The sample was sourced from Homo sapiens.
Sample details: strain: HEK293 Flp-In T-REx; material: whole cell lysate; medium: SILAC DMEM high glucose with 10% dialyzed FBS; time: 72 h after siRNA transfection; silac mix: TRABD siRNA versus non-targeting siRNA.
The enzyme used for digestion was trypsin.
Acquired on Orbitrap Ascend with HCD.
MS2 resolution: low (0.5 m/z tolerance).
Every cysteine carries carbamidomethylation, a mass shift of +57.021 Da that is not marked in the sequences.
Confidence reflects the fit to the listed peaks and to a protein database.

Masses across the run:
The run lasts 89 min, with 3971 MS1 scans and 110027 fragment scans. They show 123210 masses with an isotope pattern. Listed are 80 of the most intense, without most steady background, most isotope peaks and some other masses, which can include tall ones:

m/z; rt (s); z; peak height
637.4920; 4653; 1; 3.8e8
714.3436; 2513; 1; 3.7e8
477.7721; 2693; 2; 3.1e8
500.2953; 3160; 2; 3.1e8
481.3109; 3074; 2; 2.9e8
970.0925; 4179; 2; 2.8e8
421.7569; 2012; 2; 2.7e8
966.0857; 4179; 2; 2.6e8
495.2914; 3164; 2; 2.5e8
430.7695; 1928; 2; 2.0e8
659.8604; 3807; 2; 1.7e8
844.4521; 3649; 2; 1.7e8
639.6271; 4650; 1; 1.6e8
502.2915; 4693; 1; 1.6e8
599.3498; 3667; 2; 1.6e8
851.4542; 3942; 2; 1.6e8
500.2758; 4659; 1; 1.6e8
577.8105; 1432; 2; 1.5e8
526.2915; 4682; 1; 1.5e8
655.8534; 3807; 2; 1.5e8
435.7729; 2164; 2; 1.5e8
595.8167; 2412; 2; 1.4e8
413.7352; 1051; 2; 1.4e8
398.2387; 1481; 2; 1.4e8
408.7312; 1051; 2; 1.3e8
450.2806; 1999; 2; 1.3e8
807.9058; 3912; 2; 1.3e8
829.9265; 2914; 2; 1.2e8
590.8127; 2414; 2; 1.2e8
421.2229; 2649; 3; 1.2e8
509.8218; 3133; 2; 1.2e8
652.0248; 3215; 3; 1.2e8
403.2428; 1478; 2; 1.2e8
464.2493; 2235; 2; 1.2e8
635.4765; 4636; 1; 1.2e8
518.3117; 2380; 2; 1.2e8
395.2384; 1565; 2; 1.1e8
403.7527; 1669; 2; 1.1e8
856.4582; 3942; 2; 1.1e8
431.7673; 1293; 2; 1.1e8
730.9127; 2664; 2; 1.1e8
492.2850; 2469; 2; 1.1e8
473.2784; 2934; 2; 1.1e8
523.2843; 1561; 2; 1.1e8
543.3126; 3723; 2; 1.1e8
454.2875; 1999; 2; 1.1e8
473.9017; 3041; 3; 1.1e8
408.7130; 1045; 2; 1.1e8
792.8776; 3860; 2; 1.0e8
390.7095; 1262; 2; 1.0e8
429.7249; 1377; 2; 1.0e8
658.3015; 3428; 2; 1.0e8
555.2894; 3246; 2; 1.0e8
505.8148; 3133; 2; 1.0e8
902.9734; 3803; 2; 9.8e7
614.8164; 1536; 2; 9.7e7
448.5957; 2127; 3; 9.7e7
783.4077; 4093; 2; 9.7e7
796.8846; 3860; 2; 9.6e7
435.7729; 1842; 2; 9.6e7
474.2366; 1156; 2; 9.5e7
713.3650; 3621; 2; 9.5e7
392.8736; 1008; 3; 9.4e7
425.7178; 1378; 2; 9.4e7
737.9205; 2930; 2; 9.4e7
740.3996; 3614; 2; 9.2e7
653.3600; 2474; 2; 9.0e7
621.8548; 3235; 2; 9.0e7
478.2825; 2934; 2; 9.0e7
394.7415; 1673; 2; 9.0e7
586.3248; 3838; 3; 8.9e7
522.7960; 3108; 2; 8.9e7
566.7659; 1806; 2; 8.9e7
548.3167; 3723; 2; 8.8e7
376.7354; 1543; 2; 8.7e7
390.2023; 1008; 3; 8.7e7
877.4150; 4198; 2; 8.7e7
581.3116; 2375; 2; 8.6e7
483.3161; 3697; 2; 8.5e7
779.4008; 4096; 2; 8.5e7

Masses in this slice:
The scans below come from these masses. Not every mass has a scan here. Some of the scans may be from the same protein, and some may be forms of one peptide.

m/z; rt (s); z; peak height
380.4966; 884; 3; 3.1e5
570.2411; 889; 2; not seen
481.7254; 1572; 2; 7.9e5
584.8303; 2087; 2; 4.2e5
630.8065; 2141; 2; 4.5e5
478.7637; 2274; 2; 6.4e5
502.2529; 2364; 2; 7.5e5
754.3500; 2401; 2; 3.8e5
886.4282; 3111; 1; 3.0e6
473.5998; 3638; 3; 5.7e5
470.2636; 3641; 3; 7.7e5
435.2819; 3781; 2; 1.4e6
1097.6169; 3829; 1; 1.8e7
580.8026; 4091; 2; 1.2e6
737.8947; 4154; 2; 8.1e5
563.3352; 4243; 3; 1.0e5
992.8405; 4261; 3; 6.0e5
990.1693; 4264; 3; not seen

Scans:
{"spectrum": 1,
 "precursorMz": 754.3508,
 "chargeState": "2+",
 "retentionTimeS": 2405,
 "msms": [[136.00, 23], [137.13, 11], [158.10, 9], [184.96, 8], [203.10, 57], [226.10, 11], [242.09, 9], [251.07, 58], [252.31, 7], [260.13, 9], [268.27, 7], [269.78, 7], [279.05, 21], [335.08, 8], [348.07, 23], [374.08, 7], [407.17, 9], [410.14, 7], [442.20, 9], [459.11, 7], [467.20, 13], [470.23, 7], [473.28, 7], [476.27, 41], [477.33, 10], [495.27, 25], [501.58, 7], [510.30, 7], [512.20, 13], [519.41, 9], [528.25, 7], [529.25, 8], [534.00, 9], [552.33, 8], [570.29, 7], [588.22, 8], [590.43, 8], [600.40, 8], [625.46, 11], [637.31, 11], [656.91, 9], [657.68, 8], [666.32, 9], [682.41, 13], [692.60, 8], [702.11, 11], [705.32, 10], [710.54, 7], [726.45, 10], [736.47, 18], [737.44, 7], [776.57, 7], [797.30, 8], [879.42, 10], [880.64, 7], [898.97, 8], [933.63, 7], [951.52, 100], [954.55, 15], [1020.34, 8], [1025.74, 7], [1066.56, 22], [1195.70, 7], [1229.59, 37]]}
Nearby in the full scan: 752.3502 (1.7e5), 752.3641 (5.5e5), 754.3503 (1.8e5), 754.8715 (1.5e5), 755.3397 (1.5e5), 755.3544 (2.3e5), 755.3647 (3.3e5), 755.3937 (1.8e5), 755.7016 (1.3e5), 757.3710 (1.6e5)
Ion assignments:
| m/z | ion |
|---|---|
| 951.52 | y8 |
| 251.07 | a2 |
| 476.27 | y8++ |
| 1229.59 | y10 |
| 136.00 | Y immonium |
| 1066.56 | y9 |
| 279.05 | b2 |
| 625.46 | y5 |
| 726.45 | y6 |
| 442.20 | b3 |
| 534.00 | y9++ |
| 529.25 | a4 |
| 510.30 | y4 |
| 933.63 | y8-H2O |
| 268.27 | y2 |
Best match: FMYDPQTDQNIK[Label:13C(6)15N(2)] (high, 99%)
From: Ubiquitin carboxyl-terminal hydrolase 7 (USP7, Q93009)

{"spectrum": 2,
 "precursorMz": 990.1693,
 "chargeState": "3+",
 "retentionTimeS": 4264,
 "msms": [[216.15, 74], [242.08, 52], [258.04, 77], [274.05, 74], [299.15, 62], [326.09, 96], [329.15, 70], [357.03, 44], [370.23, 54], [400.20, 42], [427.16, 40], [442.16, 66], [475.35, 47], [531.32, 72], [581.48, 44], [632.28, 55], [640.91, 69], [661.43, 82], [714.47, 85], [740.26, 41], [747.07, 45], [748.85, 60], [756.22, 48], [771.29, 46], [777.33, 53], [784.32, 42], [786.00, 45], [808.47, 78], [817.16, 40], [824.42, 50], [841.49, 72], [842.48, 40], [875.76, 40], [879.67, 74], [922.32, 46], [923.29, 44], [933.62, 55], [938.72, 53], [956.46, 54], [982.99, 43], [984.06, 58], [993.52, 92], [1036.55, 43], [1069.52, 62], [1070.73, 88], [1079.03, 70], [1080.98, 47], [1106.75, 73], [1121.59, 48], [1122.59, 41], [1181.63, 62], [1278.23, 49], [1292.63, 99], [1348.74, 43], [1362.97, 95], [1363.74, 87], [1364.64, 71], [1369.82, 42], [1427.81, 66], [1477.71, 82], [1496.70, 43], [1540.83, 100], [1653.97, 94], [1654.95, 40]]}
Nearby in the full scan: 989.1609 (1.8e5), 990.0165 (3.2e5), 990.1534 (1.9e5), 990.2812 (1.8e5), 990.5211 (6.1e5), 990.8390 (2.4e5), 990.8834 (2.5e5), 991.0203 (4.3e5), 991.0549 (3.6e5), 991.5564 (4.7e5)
Ion assignments:
| m/z | ion |
|---|---|
| 1292.63 | y12 |
| 993.52 | y9 |
| 661.43 | y6 |
| 1477.71 | b14 |
| 808.47 | y7 |
| 258.04 | b3 |
| 879.67 | y8 |
| 1106.75 | y10 |
| 329.15 | b4 |
| 442.16 | b5 |
| 370.23 | y3-H2O |
| 1121.59 | b11 |
| 1080.98 | b21++ |
| 475.35 | y4 |
| 1122.59 | b11 isotope |
Best match: SGLAIVSQHDLDQLQADAINAFGESLQK (high, 99%)
From: Nuclear pore complex protein Nup205 (NUP205, Q92621)

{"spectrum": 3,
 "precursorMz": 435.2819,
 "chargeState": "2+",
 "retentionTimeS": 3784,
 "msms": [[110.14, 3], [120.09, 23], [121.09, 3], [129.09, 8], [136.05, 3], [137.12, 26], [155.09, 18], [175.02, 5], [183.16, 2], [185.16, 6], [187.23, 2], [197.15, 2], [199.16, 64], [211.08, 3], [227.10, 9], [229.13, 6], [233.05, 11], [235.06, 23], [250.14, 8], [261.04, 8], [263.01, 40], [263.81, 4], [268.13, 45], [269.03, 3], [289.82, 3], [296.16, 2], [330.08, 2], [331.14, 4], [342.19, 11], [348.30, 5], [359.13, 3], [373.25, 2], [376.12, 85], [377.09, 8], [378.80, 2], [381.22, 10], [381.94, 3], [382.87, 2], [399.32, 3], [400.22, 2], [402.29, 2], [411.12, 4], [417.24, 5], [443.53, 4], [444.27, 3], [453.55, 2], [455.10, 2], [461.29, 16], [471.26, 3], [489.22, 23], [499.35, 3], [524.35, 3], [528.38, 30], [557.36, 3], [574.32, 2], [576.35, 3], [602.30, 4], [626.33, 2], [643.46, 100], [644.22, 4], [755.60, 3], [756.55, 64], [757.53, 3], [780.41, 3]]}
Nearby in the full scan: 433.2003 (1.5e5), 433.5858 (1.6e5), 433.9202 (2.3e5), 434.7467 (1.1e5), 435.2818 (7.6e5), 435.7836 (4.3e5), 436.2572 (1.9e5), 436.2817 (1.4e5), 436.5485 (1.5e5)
Ion assignments:
| m/z | ion |
|---|---|
| 643.46 | y5 |
| 756.55 | y6 |
| 199.16 | a2 |
| 268.13 | y2 |
| 528.38 | y4 |
| 137.12 | y1-H2O |
| 120.09 | F immonium |
| 489.22 | b4 |
| 155.09 | y1 |
| 461.29 | a4 |
| 342.19 | b3 |
| 381.22 | y3 |
| 227.10 | b2 |
| 250.14 | y2-H2O |
| 602.30 | b5 |
| 471.26 | b4-H2O |
| 757.53 | y6 isotope |
| 626.33 | y5-NH3 |
| 574.32 | a5 |
Best match: LLDFILK[Label:13C(6)15N(2)] (high, 99%)
From: Nuclear pore complex protein Nup205 (NUP205, Q92621) (or a close relative)

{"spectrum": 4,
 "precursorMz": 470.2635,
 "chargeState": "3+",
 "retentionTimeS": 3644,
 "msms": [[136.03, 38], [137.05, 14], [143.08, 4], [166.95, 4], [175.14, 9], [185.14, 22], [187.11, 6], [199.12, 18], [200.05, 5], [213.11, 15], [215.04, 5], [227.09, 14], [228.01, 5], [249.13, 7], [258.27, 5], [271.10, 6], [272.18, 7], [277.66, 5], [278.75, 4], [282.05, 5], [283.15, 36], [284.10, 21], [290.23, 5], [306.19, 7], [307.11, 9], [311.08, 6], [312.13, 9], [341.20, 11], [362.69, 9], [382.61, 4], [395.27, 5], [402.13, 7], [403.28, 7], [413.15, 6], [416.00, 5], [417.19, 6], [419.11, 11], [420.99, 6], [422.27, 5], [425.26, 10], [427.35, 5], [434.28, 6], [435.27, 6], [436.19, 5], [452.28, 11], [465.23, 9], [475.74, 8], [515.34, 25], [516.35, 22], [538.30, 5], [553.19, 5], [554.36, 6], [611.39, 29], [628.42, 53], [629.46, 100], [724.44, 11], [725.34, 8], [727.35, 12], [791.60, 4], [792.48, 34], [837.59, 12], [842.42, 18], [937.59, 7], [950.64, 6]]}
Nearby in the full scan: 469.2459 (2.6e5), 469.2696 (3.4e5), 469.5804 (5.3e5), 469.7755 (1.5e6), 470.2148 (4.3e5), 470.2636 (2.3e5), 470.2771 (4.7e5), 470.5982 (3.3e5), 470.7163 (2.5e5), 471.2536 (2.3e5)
Ion assignments:
| m/z | ion |
|---|---|
| 611.39 | y5 |
| 227.09 | b2-H2O |
| 837.59 | y7 |
| 419.11 | y7++ or b8-H2O++ |
| 724.44 | y6 |
| 362.69 | y6++ |
| 175.14 | y1 |
| 417.19 | y3 |
| 950.64 | y8 |
Best match: EDTLLLIGHLER (fairly high, 90%)
From: Nuclear pore complex protein Nup205 (NUP205, Q92621)

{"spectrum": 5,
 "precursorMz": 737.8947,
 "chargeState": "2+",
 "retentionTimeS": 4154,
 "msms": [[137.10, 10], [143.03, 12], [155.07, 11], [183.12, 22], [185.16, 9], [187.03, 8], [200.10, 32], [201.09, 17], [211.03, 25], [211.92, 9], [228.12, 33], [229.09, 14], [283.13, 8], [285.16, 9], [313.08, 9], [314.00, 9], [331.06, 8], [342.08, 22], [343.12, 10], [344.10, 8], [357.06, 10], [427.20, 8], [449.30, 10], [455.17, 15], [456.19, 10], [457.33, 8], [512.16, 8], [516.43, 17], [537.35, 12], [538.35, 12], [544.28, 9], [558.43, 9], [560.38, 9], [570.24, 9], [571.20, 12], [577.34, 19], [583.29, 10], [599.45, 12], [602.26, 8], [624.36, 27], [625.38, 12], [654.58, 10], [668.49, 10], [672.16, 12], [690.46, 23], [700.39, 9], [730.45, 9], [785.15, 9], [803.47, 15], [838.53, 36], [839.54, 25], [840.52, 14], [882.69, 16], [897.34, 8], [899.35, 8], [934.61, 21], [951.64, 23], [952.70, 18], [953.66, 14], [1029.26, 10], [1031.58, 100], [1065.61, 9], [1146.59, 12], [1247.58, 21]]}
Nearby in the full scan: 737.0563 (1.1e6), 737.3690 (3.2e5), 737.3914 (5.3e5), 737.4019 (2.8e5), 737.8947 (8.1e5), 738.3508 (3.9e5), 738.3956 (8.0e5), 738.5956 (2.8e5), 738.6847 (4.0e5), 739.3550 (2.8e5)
Ion assignments:
| m/z | ion |
|---|---|
| 1031.58 | y8 |
| 228.12 | b2 |
| 200.10 | a2 |
| 624.36 | y10++ |
| 211.03 | b2-NH3 |
| 690.46 | y5 |
| 1247.58 | y10 |
| 934.61 | y7 |
| 577.34 | y4 |
| 516.43 | y8++ |
| 803.47 | y6 |
| 1146.59 | y9 |
| 155.07 | y1 |
| 449.30 | y3 |
| 137.10 | y1-H2O |
| 285.16 | y2-NH3 |
| 427.20 | b4-NH3 |
Best match: LNTDPMLLQFFK[Label:13C(6)15N(2)] (high, 99%)
From: Ubiquitin carboxyl-terminal hydrolase 7 (USP7, Q93009)

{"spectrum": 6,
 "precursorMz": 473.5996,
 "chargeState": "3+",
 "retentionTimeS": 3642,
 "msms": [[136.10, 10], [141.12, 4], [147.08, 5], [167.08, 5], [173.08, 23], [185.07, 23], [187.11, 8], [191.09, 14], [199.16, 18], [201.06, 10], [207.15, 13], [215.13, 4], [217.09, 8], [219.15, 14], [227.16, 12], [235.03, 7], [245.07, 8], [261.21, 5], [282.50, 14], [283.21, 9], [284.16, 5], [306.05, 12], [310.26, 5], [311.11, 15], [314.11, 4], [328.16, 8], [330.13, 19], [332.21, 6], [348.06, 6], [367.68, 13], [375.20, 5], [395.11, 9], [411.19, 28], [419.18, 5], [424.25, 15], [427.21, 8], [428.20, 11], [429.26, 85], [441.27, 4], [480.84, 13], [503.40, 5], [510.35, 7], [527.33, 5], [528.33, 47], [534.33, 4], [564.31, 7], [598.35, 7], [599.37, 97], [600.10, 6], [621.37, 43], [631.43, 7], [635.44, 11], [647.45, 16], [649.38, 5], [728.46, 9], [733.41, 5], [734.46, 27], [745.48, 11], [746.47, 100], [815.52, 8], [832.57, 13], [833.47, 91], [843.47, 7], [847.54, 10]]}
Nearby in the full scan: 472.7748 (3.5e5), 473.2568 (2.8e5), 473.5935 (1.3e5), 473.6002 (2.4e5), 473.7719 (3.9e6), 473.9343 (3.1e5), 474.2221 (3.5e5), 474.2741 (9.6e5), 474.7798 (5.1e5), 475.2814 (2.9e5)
Against scan 4, this peptide measures about 10.01 Da heavier. Moved by the same mass, divided by the ion's charge: scan 4's y1 to 185.07, y3 to 427.21, y5 to 621.37, y6 to 734.46, y6++ to 367.68.
Ion assignments:
| m/z | ion |
|---|---|
| 528.33 | y9-H2O++ |
| 621.37 | y5 |
| 734.46 | y6 |
| 185.07 | y1 |
| 424.25 | y7++ |
| 367.68 | y6++ |
| 480.84 | y8++ |
| 227.16 | b2-H2O |
| 428.20 | b8++ |
| 847.54 | y7 |
| 217.09 | a2 |
| 245.07 | b2 |
| 427.21 | y3 |
| 328.16 | b3-H2O |
| 564.31 | y4 |
| 167.08 | y1-H2O |
| 314.11 | y2 |
| 441.27 | b4-H2O |
Best match: EDTLLLIGHLER[Label:13C(6)15N(4)] (high, 99%)
From: Nuclear pore complex protein Nup205 (NUP205, Q92621)

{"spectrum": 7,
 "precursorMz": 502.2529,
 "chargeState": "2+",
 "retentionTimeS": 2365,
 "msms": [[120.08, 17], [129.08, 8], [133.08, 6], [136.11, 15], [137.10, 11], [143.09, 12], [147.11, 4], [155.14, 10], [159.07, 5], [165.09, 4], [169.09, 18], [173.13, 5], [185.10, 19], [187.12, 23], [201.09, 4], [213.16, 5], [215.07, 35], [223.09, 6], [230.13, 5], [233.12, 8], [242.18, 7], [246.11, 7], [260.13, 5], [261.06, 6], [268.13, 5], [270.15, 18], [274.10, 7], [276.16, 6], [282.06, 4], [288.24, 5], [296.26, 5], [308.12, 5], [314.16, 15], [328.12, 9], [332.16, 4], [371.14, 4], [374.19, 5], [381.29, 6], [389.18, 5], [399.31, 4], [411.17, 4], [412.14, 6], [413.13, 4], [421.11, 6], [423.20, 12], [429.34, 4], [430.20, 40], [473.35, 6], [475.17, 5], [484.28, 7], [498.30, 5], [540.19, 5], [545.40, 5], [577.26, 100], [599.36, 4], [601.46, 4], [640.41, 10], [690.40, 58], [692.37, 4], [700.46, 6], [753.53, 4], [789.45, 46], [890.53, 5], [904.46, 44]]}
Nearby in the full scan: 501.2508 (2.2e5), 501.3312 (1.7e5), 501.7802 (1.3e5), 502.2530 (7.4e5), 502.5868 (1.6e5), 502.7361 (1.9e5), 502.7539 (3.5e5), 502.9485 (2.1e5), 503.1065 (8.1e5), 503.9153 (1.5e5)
Ion assignments:
| m/z | ion |
|---|---|
| 577.26 | y4 |
| 690.40 | y5 |
| 789.45 | y6 |
| 904.46 | y7 |
| 430.20 | y3 |
| 215.07 | b2 |
| 187.12 | a2 |
| 270.15 | y2 |
| 120.08 | F immonium |
| 314.16 | b3 |
| 155.14 | y1 |
| 412.14 | y3-H2O |
| 296.26 | b3-H2O |
| 399.31 | a4 |
Best match: VDVIFCDK[Label:13C(6)15N(2)] (high, 99%)
From: Ubiquitin carboxyl-terminal hydrolase 7 (USP7, Q93009)

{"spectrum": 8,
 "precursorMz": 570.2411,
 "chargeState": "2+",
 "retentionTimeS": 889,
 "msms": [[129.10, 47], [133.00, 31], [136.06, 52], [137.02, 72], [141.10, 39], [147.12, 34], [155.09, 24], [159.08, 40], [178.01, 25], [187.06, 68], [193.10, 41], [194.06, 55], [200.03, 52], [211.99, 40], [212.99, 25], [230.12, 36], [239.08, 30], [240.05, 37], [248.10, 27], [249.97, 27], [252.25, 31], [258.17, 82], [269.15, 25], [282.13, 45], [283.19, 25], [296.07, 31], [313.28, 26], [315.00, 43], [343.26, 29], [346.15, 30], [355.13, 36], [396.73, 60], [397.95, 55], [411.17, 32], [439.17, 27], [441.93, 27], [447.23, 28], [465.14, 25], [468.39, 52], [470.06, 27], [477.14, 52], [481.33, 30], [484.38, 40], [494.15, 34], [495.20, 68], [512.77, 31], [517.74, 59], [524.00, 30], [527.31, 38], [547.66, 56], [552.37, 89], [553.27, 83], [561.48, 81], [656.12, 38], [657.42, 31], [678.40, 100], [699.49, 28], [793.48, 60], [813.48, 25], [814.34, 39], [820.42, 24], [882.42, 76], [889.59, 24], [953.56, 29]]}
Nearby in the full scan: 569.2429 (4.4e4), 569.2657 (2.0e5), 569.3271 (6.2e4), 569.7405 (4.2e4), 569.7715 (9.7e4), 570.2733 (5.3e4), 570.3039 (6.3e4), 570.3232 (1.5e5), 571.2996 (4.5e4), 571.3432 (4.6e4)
Ion assignments:
| m/z | ion |
|---|---|
| 678.40 | y6 |
| 561.48 | parent-H2O++ |
| 187.06 | b2 |
| 793.48 | y7 |
| 159.08 | a2 |
| 484.38 | y4 |
| 656.12 | b6 |
| 355.13 | y3 |
| 512.77 | y9++ |
| 953.56 | y8 |
Best match: DACDGHEIGR[Label:13C(6)15N(4)] (high, 99%)
From: Nuclear pore complex protein Nup205 (NUP205, Q92621)

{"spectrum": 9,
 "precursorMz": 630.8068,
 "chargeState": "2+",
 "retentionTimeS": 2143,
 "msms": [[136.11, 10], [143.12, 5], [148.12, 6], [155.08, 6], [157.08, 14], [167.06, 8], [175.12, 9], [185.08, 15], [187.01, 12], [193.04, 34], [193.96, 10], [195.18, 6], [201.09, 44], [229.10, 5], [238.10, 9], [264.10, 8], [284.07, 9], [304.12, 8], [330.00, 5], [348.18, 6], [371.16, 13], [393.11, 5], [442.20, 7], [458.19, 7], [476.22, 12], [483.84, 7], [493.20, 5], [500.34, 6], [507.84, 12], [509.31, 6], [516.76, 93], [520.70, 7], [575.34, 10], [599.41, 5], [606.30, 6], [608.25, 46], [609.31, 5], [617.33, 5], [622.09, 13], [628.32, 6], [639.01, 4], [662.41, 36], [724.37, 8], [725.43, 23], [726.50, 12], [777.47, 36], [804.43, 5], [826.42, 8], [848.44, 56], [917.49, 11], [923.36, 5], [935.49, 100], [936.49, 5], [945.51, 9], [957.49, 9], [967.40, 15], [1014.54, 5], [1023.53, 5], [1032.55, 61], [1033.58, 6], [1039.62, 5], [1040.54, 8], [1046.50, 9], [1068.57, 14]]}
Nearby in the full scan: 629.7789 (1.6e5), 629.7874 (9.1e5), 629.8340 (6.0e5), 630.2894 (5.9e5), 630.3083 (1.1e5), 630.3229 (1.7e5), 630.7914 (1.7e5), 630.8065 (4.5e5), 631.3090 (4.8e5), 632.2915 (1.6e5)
Ion assignments:
| m/z | ion |
|---|---|
| 935.49 | y8 |
| 516.76 | y9++ |
| 1032.55 | y9 |
| 848.44 | y7 |
| 201.09 | a2 |
| 777.47 | y6 |
| 662.41 | y5 |
| 185.08 | y1 |
| 622.09 | parent-H2O++ |
| 476.22 | y3 |
| 507.84 | y9-H2O++ |
| 917.49 | y8-H2O |
| 136.11 | Y immonium |
| 575.34 | y4 |
| 167.06 | y1-H2O |
| 458.19 | y3-H2O |
| 1033.58 | y9 isotope |
| 348.18 | y2 |
| 229.10 | b2 |
| 1014.54 | y9-H2O |
| 599.41 | b6 |
| 936.49 | y8 isotope |
Best match: DLPSADSVQYR[Label:13C(6)15N(4)] (high, 99%)
From: Nuclear pore complex protein Nup205 (NUP205, Q92621)

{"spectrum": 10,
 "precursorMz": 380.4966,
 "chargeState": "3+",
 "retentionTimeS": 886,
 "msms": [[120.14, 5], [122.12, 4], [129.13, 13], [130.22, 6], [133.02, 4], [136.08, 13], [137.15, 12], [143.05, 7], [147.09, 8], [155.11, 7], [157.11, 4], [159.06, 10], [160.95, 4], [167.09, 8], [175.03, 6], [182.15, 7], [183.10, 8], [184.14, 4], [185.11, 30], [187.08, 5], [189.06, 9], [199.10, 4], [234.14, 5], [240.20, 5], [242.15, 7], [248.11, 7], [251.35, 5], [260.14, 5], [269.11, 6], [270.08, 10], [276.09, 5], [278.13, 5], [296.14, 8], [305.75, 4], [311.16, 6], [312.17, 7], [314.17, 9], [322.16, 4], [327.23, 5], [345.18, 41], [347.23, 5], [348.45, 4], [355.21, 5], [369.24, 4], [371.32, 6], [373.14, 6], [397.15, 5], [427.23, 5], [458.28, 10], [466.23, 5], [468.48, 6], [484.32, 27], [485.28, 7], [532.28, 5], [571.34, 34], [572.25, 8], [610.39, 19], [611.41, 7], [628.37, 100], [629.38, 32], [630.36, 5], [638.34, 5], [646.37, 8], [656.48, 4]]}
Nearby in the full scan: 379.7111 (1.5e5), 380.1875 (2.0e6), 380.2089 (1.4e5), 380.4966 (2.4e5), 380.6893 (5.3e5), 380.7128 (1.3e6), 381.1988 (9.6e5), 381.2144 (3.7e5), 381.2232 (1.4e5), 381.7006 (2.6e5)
Same neutral mass as scan 8, in a different charge state and at about the same time. Recurring here: that scan's b2, y3 and y4.
Ion assignments:
| m/z | ion |
|---|---|
| 185.11 | y1 |
| 484.32 | y4 |
| 159.06 | a2 |
| 167.09 | y1-H2O |
| 242.15 | y2 |
| 485.28 | y4 isotope |
| 347.23 | b3 |
| 355.21 | y3 |
| 187.08 | b2 |
Best match: DACDGHEIGR[Label:13C(6)15N(4)] (fairly high, 90%)
From: Nuclear pore complex protein Nup205 (NUP205, Q92621)

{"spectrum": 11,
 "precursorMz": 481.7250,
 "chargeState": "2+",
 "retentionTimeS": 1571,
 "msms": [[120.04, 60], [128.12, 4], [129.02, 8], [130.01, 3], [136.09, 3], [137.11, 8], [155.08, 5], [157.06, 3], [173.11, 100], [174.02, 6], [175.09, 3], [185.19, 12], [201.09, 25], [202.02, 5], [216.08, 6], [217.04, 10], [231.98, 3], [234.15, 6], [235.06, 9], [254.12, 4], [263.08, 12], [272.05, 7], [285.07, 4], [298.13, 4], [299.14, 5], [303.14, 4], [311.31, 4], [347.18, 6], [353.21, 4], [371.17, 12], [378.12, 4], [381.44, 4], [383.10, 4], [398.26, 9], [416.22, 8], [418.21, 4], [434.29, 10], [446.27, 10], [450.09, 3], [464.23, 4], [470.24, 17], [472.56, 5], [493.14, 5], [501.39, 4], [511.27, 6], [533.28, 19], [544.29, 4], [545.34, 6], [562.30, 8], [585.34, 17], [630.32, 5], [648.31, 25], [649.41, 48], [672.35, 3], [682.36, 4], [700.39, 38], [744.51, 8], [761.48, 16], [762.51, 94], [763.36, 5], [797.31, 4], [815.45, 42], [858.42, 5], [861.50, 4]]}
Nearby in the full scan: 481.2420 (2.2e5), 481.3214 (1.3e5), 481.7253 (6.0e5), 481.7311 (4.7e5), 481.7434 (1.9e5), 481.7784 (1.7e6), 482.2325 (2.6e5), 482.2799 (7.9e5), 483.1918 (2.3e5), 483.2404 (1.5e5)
Ion assignments:
| m/z | ion |
|---|---|
| 815.45 | y7 |
| 700.39 | y6 |
| 585.34 | y5 |
| 470.24 | y4 |
| 185.19 | y1 |
| 263.08 | b2 |
| 371.17 | y3 |
| 235.06 | a2 |
| 493.14 | b4 |
| 378.12 | b3 |
| 797.31 | y7-H2O |
| 254.12 | y2-H2O |
| 353.21 | y3-H2O |
| 682.36 | y6-H2O |
Best match: FDDDVVSR[Label:13C(6)15N(4)] (high, 99%)
From: Ubiquitin carboxyl-terminal hydrolase 7 (USP7, Q93009)

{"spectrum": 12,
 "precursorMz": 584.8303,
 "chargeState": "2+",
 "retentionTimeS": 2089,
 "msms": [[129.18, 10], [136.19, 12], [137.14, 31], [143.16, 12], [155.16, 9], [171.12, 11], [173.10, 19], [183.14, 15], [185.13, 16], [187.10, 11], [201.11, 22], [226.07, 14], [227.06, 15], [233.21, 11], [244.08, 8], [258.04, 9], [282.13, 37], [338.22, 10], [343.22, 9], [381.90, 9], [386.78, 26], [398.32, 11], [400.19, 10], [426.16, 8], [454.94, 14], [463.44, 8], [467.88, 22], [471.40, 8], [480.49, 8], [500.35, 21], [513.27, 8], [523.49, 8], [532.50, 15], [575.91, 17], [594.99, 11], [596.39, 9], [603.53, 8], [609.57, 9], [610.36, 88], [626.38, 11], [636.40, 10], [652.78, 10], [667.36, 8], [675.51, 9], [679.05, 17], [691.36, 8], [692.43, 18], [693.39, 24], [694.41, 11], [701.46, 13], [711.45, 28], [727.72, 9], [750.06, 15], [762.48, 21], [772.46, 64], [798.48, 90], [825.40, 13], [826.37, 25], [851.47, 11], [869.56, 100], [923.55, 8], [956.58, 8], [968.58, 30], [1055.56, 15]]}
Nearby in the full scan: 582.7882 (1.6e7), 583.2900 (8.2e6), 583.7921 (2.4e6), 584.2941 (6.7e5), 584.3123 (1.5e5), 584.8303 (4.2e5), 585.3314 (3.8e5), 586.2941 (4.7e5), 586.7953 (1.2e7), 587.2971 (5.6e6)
Ion assignments:
| m/z | ion |
|---|---|
| 869.56 | y8 |
| 798.48 | y7 |
| 610.36 | y5 |
| 282.13 | b3-H2O |
| 968.58 | y9 |
| 711.45 | y6 |
| 693.39 | y6-H2O |
| 201.11 | b2 |
| 173.10 | a2 |
| 575.91 | parent-H2O++ |
| 185.13 | y1 |
| 183.14 | b2-H2O |
| 1055.56 | y10 |
| 851.47 | y8-H2O |
| 400.19 | y3 |
| 343.22 | a4 |
| 956.58 | a10 |
| 426.16 | y8-H2O++ |
| 513.27 | y4 |
Best match: LSVASTPISQR[Label:13C(6)15N(4)] (high, 99%)
From: Nucleolar and spindle-associated protein 1 (NUSAP1, Q9BXS6)

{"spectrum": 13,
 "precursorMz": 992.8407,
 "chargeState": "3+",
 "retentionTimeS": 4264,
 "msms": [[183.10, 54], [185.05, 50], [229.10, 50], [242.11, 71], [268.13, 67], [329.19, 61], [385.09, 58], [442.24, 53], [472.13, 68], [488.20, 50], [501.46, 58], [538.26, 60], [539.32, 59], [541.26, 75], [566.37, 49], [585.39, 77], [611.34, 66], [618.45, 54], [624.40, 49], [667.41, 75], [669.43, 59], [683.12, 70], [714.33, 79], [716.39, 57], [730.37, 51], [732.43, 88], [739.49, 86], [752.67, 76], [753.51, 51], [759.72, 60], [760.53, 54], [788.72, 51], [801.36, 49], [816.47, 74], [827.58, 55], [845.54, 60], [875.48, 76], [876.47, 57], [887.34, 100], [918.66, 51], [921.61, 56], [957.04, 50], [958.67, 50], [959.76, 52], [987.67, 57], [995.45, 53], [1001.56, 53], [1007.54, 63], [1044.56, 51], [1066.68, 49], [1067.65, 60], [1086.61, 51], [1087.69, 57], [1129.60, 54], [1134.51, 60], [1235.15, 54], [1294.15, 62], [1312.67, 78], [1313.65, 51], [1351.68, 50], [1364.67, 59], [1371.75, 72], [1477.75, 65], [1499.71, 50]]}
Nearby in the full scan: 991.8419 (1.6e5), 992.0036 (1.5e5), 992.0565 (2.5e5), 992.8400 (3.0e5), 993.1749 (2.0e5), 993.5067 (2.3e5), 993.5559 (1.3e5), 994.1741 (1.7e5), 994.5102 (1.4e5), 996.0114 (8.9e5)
Compared with scan 2, the neutral mass is about 8.01 Da heavier. Recurring here: that scan's b4, b5 and b14. Shifted by that mass: scan 2's y6 to 669.43, y7 to 816.47, y8 to 887.34, y9 to 1001.56.
Ion assignments:
| m/z | ion |
|---|---|
| 887.34 | y8 |
| 739.49 | b14++ |
| 875.48 | b9-H2O |
| 541.26 | b6 |
| 816.47 | y7 |
| 1371.75 | y13 |
| 1477.75 | b14 |
| 329.19 | b4 |
| 1364.67 | b13 |
| 669.43 | y6 |
| 1001.56 | y9 |
| 442.24 | b5 |
| 1499.71 | y14 |
Best match: SGLAIVSQHDLDQLQADAINAFGESLQK[Label:13C(6)15N(2)] (fairly high, 90%)
From: Nuclear pore complex protein Nup205 (NUP205, Q92621)

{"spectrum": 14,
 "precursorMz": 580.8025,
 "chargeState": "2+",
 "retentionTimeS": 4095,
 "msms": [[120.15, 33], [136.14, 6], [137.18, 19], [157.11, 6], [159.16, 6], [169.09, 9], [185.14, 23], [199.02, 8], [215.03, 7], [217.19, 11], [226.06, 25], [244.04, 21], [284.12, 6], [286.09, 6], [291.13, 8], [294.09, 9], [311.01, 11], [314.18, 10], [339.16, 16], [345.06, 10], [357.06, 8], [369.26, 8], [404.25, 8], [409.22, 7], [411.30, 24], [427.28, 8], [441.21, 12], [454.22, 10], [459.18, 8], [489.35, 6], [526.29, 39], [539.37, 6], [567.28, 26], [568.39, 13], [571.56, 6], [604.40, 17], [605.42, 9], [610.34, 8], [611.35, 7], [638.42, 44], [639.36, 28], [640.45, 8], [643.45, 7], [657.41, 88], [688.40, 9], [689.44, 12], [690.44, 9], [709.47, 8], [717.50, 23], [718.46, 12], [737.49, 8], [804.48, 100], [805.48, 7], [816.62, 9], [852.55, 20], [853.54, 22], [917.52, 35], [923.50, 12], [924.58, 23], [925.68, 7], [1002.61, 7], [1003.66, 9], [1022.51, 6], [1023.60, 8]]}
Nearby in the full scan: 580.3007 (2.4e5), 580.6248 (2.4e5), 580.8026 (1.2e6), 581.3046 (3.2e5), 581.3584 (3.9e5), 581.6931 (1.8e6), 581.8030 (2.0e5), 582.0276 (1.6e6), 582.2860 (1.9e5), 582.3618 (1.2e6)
Ion assignments:
| m/z | ion |
|---|---|
| 804.48 | y6 |
| 657.41 | y5 |
| 526.29 | y4 |
| 917.52 | y7 |
| 120.15 | F immonium |
| 226.06 | b2-H2O |
| 411.30 | y3 |
| 185.14 | y1 |
| 244.04 | b2 |
| 339.16 | b3-H2O |
| 459.18 | y7++ |
| 357.06 | b3 |
| 805.48 | y6 isotope |
Best match: ENLFMDLLR[Label:13C(6)15N(4)] (high, 99%)
From: Nuclear pore complex protein Nup205 (NUP205, Q92621)

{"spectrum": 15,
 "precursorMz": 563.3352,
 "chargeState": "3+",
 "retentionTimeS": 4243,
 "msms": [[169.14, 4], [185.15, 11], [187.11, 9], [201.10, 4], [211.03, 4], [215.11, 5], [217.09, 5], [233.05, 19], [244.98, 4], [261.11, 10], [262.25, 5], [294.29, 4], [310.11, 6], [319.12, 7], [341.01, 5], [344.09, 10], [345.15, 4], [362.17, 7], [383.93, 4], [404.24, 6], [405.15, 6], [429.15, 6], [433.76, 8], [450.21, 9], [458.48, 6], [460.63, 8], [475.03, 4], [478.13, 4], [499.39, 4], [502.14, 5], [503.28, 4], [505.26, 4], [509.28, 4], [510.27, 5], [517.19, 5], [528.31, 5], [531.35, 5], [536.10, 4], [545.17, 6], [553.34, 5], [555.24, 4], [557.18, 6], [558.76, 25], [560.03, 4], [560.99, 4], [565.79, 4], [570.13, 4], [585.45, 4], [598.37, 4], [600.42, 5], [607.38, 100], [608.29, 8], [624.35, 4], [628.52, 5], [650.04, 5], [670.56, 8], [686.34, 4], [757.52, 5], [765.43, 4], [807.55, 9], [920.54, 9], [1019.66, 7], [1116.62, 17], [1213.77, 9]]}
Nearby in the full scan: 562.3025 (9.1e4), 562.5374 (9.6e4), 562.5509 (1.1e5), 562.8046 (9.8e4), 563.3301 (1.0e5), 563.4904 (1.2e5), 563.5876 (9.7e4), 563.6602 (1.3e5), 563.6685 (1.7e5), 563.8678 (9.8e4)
Ion assignments:
| m/z | ion |
|---|---|
| 607.38 | y10++ |
| 558.76 | y9++ |
| 233.05 | a2 |
| 1116.62 | y9 |
| 185.15 | y1 |
| 261.11 | b2 |
| 344.09 | b3-H2O |
| 920.54 | y7 |
| 807.55 | y6 |
| 1213.77 | y10 |
| 670.56 | y5 |
| 1019.66 | y8 |
| 362.17 | b3 |
| 429.15 | y3 |
Best match: FLTLPPVLHLQLMR[Label:13C(6)15N(4)] (high, 99%)
From: Ubiquitin carboxyl-terminal hydrolase 7 (USP7, Q93009)

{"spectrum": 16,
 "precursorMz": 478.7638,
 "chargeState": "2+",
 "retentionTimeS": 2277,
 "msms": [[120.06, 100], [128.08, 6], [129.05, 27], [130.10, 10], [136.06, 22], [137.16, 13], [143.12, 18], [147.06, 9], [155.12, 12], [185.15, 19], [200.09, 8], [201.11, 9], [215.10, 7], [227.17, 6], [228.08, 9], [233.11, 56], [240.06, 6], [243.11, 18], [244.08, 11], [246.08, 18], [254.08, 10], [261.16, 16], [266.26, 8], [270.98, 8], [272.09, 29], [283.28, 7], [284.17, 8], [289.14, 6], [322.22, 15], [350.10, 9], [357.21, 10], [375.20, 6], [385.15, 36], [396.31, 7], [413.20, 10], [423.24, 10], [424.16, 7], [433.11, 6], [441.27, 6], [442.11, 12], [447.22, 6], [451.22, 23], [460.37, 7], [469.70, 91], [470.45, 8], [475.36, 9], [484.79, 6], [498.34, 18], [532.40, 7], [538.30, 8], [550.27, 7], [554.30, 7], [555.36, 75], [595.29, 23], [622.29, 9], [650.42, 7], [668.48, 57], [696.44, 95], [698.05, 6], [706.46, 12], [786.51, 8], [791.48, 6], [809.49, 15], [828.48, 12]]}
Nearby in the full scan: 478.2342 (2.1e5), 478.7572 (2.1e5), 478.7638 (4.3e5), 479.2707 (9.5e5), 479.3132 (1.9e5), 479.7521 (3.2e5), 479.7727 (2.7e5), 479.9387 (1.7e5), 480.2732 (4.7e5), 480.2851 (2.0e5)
Ion assignments:
| m/z | ion |
|---|---|
| 469.70 | parent-H2O++ |
| 555.36 | y5 |
| 668.48 | y6 |
| 385.15 | y3 or b3-NH3 |
| 272.09 | b2-NH3 or y2 |
| 185.15 | y1 |
| 498.34 | y4 |
| 261.16 | a2 |
| 828.48 | y7 |
| 442.11 | b4-NH3 |
| 538.30 | y5-NH3 |
| 554.30 | b5-H2O |
| 650.42 | y6-H2O |
| 289.14 | b2 |
| 441.27 | b4-H2O |
Best match: QCLGLLSR[Label:13C(6)15N(4)] (high, 99%)
From: Nuclear pore complex protein Nup205 (NUP205, Q92621)

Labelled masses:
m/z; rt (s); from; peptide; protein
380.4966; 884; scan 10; DACDGHEIGR[Label:13C(6)15N(4)]; NUP205
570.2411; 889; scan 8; DACDGHEIGR[Label:13C(6)15N(4)]; NUP205
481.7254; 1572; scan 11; FDDDVVSR[Label:13C(6)15N(4)]; USP7
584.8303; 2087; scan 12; LSVASTPISQR[Label:13C(6)15N(4)]; NUSAP1
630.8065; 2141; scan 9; DLPSADSVQYR[Label:13C(6)15N(4)]; NUP205
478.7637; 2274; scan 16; QCLGLLSR[Label:13C(6)15N(4)]; NUP205
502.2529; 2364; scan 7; VDVIFCDK[Label:13C(6)15N(2)]; USP7
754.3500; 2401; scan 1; FMYDPQTDQNIK[Label:13C(6)15N(2)]; USP7
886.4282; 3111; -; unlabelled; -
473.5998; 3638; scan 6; EDTLLLIGHLER[Label:13C(6)15N(4)]; NUP205
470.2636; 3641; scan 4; EDTLLLIGHLER; NUP205
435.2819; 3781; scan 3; LLDFILK[Label:13C(6)15N(2)]; NUP205 (or a close relative)
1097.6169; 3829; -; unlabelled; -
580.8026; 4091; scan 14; ENLFMDLLR[Label:13C(6)15N(4)]; NUP205
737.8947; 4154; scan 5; LNTDPMLLQFFK[Label:13C(6)15N(2)]; USP7
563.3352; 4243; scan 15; FLTLPPVLHLQLMR[Label:13C(6)15N(4)]; USP7
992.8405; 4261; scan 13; SGLAIVSQHDLDQLQADAINAFGESLQK[Label:13C(6)15N(2)]; NUP205
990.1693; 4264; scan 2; SGLAIVSQHDLDQLQADAINAFGESLQK; NUP205

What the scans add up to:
- Scans 1, 5, 7, 11 and 15: 5 peptides of Ubiquitin carboxyl-terminal hydrolase 7 (USP7, Q93009). These scans cover residues 395-420, 480-487, 794-801 and 830-841 of its 1102 residues.
- Scans 2, 3, 4, 6, 8, 9, 10, 13, 14 and 16: 7 peptides of Nuclear pore complex protein Nup205 (NUP205, Q92621). These scans cover residues 244-255, 572-582, 860-868, 1403-1409, 1484-1493, 1714-1721 and 1950-1977 of its 2012 residues. 1 of the peptides could also come from a close relative.